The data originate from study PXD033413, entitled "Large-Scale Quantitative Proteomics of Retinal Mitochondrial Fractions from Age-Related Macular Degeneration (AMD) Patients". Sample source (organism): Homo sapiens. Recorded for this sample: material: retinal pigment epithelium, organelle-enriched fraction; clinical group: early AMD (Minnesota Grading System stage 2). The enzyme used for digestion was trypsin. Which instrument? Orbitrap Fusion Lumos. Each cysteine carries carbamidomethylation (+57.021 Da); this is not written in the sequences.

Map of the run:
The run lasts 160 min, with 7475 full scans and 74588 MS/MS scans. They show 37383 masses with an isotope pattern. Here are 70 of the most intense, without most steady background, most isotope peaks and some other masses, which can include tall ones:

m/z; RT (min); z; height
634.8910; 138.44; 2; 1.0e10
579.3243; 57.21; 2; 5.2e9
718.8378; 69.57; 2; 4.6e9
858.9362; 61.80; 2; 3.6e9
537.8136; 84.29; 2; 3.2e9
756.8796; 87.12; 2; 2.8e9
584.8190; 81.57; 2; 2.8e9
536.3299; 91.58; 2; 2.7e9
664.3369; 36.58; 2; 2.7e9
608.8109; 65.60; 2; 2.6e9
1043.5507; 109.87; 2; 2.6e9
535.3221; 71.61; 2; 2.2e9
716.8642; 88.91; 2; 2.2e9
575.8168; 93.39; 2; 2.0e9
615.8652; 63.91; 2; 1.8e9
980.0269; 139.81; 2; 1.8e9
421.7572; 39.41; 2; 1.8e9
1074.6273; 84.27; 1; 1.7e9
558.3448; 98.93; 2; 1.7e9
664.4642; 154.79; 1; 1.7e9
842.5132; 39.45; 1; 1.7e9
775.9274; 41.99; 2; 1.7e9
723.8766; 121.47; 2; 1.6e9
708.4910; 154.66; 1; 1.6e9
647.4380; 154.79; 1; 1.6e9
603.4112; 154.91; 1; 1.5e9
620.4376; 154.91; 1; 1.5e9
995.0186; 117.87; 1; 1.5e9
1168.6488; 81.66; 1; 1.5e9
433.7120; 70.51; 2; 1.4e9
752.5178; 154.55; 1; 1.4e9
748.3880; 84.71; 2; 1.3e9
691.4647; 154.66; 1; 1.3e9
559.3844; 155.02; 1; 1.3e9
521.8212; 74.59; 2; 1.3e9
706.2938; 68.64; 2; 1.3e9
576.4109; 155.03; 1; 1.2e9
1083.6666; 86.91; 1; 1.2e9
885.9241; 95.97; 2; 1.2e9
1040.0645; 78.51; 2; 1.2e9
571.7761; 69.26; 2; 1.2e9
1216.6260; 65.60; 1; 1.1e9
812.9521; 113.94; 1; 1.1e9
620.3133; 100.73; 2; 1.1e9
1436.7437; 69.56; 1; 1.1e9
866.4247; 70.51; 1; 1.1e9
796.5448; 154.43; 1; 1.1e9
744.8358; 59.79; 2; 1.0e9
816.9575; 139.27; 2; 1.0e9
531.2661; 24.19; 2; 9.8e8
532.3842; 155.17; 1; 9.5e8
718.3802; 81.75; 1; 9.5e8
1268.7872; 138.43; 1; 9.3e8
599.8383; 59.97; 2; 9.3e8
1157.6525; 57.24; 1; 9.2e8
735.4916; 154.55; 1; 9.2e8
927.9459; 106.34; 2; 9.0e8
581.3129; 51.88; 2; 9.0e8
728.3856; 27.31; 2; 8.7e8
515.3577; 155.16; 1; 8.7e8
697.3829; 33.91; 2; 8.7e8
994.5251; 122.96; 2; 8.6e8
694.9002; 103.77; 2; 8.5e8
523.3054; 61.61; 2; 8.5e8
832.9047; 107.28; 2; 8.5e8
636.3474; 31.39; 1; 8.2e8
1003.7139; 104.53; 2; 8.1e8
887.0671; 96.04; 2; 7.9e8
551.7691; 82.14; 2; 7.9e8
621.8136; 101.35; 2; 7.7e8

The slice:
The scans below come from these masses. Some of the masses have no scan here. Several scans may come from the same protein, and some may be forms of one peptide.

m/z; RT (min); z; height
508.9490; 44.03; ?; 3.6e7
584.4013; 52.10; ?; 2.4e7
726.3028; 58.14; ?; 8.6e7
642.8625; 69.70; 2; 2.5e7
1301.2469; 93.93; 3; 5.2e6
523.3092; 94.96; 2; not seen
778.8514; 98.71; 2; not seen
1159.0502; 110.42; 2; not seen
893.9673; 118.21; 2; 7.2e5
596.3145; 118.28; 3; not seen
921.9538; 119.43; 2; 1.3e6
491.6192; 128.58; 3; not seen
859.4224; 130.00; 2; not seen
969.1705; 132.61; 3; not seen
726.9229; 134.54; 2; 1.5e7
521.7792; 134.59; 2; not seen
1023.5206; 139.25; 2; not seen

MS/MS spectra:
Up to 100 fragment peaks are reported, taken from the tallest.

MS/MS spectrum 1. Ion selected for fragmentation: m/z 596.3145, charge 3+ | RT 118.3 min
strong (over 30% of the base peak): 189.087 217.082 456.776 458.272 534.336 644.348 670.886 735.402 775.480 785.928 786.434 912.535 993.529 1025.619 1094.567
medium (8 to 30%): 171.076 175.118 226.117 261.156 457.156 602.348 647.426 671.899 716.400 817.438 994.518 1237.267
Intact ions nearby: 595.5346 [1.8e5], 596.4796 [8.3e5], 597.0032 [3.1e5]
Suggested sequence: SETEDSILHQLFIVR
Confidence: very strong, 99%
Assignments:
a2	189.087
y13^2 iso1	786.434
y13^2	785.928
y7	912.535
b2	217.082
y6	775.480
y12^2	735.402
y11^2	670.886
y8	1025.619
y7^2	456.776
y4	534.336
y5	647.426
internal LF	261.156
y1	175.118

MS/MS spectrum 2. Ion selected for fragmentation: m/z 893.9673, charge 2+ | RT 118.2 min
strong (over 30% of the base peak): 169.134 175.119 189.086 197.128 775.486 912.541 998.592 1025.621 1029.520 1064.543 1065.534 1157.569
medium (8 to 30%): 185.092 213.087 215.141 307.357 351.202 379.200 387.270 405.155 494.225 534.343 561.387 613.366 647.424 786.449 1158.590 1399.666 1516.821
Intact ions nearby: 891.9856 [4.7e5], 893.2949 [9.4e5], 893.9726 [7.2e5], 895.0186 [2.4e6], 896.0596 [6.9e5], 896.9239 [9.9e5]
The same neutral mass as scan 1, in a different charge state and at about the same time. Shared peaks include scan 1's y1, y4, y5, y6, y7 and y8.
Suggested sequence: SETEDSILHQLFIVR
Confidence: very strong, 98%
Assignments:
y7	912.541
y8	1025.621
y6	775.486
a2	189.086
y1	175.119
y4	534.343
y5	647.424
y10^2	613.366
y3	387.270

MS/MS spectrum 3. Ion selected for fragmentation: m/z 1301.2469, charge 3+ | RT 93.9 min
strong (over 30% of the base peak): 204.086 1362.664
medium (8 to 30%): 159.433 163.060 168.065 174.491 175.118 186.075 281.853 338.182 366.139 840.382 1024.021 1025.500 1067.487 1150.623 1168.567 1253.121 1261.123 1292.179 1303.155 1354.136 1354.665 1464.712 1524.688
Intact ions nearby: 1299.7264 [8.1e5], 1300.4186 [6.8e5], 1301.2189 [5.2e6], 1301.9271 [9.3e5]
Suggested sequence: none found

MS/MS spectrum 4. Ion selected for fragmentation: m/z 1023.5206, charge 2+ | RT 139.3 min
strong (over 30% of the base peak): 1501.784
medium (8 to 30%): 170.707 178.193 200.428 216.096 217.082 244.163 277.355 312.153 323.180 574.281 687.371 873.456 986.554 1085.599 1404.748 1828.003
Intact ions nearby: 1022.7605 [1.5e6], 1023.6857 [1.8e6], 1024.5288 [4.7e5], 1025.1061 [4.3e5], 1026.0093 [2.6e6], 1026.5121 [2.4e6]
Suggested sequence: ESLSQPGDFVLSVLSDQPK
Confidence: very strong, 99%
Assignments:
y14	1501.784
y8	873.456
b3-H2O	312.153
y5	574.281
y6	687.371
y9	986.554
b2	217.082
y10	1085.599
y13	1404.748
internal SQ	216.096
y2	244.163

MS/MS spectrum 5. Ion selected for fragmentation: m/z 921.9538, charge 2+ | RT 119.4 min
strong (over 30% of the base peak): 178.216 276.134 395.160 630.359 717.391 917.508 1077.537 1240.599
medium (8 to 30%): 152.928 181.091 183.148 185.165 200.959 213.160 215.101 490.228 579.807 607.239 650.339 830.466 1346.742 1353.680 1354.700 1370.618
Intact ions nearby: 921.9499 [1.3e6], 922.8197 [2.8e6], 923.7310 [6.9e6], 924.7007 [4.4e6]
Suggested sequence: DVFQLYCSLSPGTTVR
Confidence: very strong, 99%
Assignments:
y11	1240.599
y10	1077.537
y7	717.391
y6	630.359
internal FQ	276.134
y9	917.508
y12	1353.680
y8	830.466
b2	215.101
b4	490.228

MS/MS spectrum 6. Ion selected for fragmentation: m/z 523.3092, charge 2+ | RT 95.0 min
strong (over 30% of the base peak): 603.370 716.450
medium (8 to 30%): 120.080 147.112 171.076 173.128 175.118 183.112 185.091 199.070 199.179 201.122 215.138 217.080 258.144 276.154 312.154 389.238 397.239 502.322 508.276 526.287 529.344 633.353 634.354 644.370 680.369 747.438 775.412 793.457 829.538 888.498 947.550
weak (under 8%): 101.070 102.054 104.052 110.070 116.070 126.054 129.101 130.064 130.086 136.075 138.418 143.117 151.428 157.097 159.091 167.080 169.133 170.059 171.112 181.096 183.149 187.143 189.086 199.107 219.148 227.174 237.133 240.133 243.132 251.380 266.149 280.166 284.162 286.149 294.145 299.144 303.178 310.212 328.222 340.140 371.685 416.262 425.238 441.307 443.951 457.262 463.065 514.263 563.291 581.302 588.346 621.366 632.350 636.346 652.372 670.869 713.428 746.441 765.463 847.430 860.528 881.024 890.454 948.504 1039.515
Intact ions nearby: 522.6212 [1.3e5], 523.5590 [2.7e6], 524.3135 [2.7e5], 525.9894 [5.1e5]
Suggested sequence: ESLITLIEK
Confidence: very strong, 99%
Assignments:
y5	603.370
y6	716.450
y2	276.154
y4	502.322
y3	389.238
y1	147.112
y7	829.538
y2-H2O	258.144
b3-H2O	312.154
b2-H2O	199.070
b2	217.080
b5-H2O	526.287
internal LIT-H2O	310.212
y1-H2O	129.101
a2	189.086
internal LIT	328.222
a1	102.054
b4-H2O	425.238
y1-NH3	130.086
internal TLIE	457.262
internal LITL	441.307
Looks chimeric with: ERPPTVIMDLIQR (3+, m/z 523.29): y1 175.118, b2 286.149, y2 303.178, y3 416.262, y4 529.344, b5 581.302, y5 644.370, b6 680.369, y6 775.412, b7 793.457, y7 888.498, b9 1039.515

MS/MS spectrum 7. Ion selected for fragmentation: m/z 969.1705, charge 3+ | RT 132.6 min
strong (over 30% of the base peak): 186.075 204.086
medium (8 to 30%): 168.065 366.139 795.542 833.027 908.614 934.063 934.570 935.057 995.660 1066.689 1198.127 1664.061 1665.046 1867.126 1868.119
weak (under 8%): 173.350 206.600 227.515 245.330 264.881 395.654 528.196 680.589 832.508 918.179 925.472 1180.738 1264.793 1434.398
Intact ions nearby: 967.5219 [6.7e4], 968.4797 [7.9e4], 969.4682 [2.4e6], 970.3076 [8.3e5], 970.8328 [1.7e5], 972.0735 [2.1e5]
Suggested sequence: ELKLNASLPALLLIR, glycosylated (about 1241 Da of glycan, composition uncertain)
Confidence: strong, 90%
Assignments:
HexNAc oxonium	204.086
HexNAc-H2O oxonium	186.075
Y1 iso1	1868.119
HexNAc-2H2O oxonium	168.065
y7	795.542
Y1^2 iso1	934.570
Y1	1867.126
Y1^2	934.063
y9	995.660
HexHexNAc oxonium	366.139
y8	908.614
y10	1066.689
Y0	1664.061
y11	1180.738
Hex2HexNAc oxonium	528.196

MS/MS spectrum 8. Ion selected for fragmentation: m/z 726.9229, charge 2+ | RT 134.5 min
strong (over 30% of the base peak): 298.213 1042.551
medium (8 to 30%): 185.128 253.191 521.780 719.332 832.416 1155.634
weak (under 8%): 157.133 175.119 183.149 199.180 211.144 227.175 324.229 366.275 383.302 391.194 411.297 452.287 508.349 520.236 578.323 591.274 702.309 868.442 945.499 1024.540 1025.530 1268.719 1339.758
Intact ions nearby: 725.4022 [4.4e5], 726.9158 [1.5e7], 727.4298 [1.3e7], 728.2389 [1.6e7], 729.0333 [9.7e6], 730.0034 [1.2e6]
Suggested sequence: IALLPLLQAETDR
Confidence: very strong, 99%
Assignments:
y9	1042.551
b3	298.213
b2	185.128
y9^2	521.780
y7	832.416
y10	1155.634
y6	719.332
a2	157.133
y1	175.119
internal LP	211.144
y8	945.499
internal LP-CO	183.149
y5	591.274
y11	1268.719
internal LL-CO	199.180
a4	383.302
y9-NH3	1025.530
internal LLP	324.229
y3	391.194
b4	411.297
internal LL	227.175
y10^2	578.323
y4	520.236
internal PLLQ	452.287
y12	1339.758
y9-H2O	1024.540
y6-NH3	702.309
b5	508.349

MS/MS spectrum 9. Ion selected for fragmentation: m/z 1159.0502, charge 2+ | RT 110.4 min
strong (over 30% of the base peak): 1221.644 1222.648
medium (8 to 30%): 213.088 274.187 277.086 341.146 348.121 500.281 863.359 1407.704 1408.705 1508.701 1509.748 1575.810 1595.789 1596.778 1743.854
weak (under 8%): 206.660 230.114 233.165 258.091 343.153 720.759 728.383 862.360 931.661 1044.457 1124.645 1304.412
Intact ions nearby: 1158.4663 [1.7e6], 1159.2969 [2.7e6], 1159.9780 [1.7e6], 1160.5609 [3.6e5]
Suggested sequence: SFPDQFSTGEPPALDEVPEVR
Confidence: strong, 90%
Assignments:
y11	1221.644
y4	500.281
internal PDQ	341.146
y15	1595.789
y13	1407.704
y2	274.187

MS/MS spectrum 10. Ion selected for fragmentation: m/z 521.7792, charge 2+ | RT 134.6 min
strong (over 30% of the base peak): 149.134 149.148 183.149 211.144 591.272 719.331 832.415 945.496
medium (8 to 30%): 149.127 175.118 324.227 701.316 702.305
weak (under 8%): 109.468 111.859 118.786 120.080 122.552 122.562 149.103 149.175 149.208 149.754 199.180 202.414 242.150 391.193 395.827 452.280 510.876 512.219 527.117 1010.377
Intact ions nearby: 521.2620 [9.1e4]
Relative to scan 8, this peptide measures about 410.29 Da lighter. Shared peaks include that scan's y1, y3, y5, y6, y7 and y8.
Suggested sequence: PLLQAETDR
Confidence: very strong, 99%
Assignments:
y7	832.415
a2	183.149
b2	211.144
y6	719.331
y5	591.272
y8	945.496
y1	175.118
y6-NH3	702.305
b3	324.227
y6-H2O	701.316
b4	452.280
internal LQ	242.150
y3	391.193

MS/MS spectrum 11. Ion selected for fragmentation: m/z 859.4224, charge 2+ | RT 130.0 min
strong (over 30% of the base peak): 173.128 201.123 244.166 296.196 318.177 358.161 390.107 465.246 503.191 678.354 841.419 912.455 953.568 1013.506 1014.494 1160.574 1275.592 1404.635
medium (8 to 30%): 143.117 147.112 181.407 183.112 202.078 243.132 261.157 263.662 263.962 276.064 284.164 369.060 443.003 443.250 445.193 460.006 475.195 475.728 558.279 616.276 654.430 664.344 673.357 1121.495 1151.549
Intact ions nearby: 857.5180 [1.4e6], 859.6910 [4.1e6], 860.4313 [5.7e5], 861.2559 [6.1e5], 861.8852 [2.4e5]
Suggested sequence: LSIEDFTAYGGVFGNK
Confidence: very strong, 99%
Assignments:
y10	1013.506
y8	841.419
y7	678.354
y4	465.246
y12	1275.592
y9	912.455
b2	201.123
a2	173.128
y13	1404.635
y11	1160.574
b3-H2O	296.196
y3	318.177
internal IED	358.161
y1	147.112
internal IE	243.132
b5	558.279
b2-H2O	183.112
internal SIED	445.193
b4	443.250
y2	261.157

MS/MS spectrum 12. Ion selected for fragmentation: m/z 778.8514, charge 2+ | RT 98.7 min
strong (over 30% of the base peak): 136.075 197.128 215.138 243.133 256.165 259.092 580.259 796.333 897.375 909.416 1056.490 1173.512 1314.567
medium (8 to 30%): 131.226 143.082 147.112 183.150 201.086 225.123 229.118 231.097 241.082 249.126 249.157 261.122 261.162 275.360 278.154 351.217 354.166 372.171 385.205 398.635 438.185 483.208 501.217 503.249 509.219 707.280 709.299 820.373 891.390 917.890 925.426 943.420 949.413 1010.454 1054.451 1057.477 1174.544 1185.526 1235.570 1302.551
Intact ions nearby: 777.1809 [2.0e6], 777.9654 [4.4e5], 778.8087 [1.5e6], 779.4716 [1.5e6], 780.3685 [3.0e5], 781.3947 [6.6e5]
Suggested sequence: EIEEFLSEAACMK
Confidence: very strong, 99%
Assignments:
y7	796.333
a2	215.138
y8	909.416
b2	243.133
internal EE	259.092
y5	580.259
y11	1314.567
y9	1056.490
y4	509.219
y3	438.185
y10	1185.526
internal EE-H2O	241.082
b3-H2O	354.166
y6	709.299
b4-H2O	483.208
y1	147.112
y2-NH3	261.122
internal EE-CO	231.097
b4	501.217
y2	278.154
internal EA	201.086
b2-H2O	225.123
internal FL	261.162
b3	372.171
internal AA	143.082

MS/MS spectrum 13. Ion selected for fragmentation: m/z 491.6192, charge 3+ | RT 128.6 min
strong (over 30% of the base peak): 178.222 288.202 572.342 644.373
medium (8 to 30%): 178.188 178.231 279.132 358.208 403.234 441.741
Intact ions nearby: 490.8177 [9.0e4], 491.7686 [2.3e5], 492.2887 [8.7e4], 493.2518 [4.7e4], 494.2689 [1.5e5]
Suggested sequence: TPFLLVGTQIDLR
Confidence: strong, 90%
Assignments:
y2	288.202
y5	644.373
b5	572.342
y3	403.234

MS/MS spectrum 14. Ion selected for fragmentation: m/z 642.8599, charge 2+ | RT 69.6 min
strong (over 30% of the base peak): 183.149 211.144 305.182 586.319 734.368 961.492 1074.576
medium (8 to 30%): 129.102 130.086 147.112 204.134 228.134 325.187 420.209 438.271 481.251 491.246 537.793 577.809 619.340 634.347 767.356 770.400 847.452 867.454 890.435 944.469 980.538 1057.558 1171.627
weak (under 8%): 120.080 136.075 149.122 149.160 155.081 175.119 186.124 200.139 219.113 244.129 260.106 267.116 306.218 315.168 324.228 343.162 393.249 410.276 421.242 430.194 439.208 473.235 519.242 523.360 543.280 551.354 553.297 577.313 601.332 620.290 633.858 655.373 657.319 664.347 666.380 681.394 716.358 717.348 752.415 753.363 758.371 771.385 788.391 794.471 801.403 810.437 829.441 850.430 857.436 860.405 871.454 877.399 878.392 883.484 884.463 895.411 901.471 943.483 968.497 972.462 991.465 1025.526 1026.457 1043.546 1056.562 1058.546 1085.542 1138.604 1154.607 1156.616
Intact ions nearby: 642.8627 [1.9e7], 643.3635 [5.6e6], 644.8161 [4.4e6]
Suggested sequence: LPGGLTDSLGNLK
Confidence: very strong, 99%
Assignments:
y12^2	586.319
a2	183.149
b2	211.144
y11	1074.576
y8	847.452
b4	325.187
b5	438.271
y1-H2O	129.102
y1	147.112
y11^2	537.793
y12-NH3^2	577.809
y12	1171.627
internal NL	228.134
precursor-NH3^2	634.347
y11-NH3	1057.558
y1-NH3	130.086
y12-H2O^2	577.313
a5	410.276
precursor-H2O^2	633.858
y11-H2O	1056.562
internal NL-CO	200.139
y8-H2O	829.441
b11	1025.526
b12	1138.604
internal PG	155.081
y12-NH3	1154.607
Looks chimeric with: QKFETPGIMQFTNEEK (3+, m/z 642.98): y4 519.242, y5 620.290, y6 767.356, b7 788.391, y7 895.411, y8 1026.457

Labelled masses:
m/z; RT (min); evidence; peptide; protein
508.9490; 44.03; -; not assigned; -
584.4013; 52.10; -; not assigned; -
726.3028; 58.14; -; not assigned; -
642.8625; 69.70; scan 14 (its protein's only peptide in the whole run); LPGGLTDSLGNLK; NLRC4 (rests on one peptide)
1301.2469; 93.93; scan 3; not assigned; -
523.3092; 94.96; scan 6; ESLITLIEK; CPD
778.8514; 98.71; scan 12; EIEEFLSEAACMK; MERTK
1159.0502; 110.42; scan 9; SFPDQFSTGEPPALDEVPEVR; CPD
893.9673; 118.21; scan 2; SETEDSILHQLFIVR; APPL1
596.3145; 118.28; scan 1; SETEDSILHQLFIVR; APPL1
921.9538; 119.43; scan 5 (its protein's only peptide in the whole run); DVFQLYCSLSPGTTVR; NPRL2 (rests on one peptide)
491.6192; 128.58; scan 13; TPFLLVGTQIDLR; CDC42
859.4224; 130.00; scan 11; LSIEDFTAYGGVFGNK; ATP6AP1
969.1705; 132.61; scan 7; ELKLNASLPALLLIR, glycosylated (about 1241 Da of glycan, composition uncertain); ATP6AP1
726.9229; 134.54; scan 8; IALLPLLQAETDR; NDUFA13
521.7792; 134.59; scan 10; PLLQAETDR; NDUFA13
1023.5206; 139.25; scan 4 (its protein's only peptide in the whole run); ESLSQPGDFVLSVLSDQPK; PTPN6 (rests on one peptide)

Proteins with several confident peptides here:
- Scans 6 and 9: 2 peptides of Carboxypeptidase D (CPD, O75976). These scans cover residues 219-239 and 371-379 of its 1380 residues.
- Scans 7 and 11: 2 peptides of V-type proton ATPase subunit S1 (ATP6AP1, Q15904). These scans cover residues 97-112 and 166-180 of its 470 residues.
- Scans 8 and 10: 2 peptides of NADH dehydrogenase [ubiquinone] 1 alpha subcomplex subunit 13 (NDUFA13, Q9P0J0). These scans cover residues 69-81 of its 144 residues.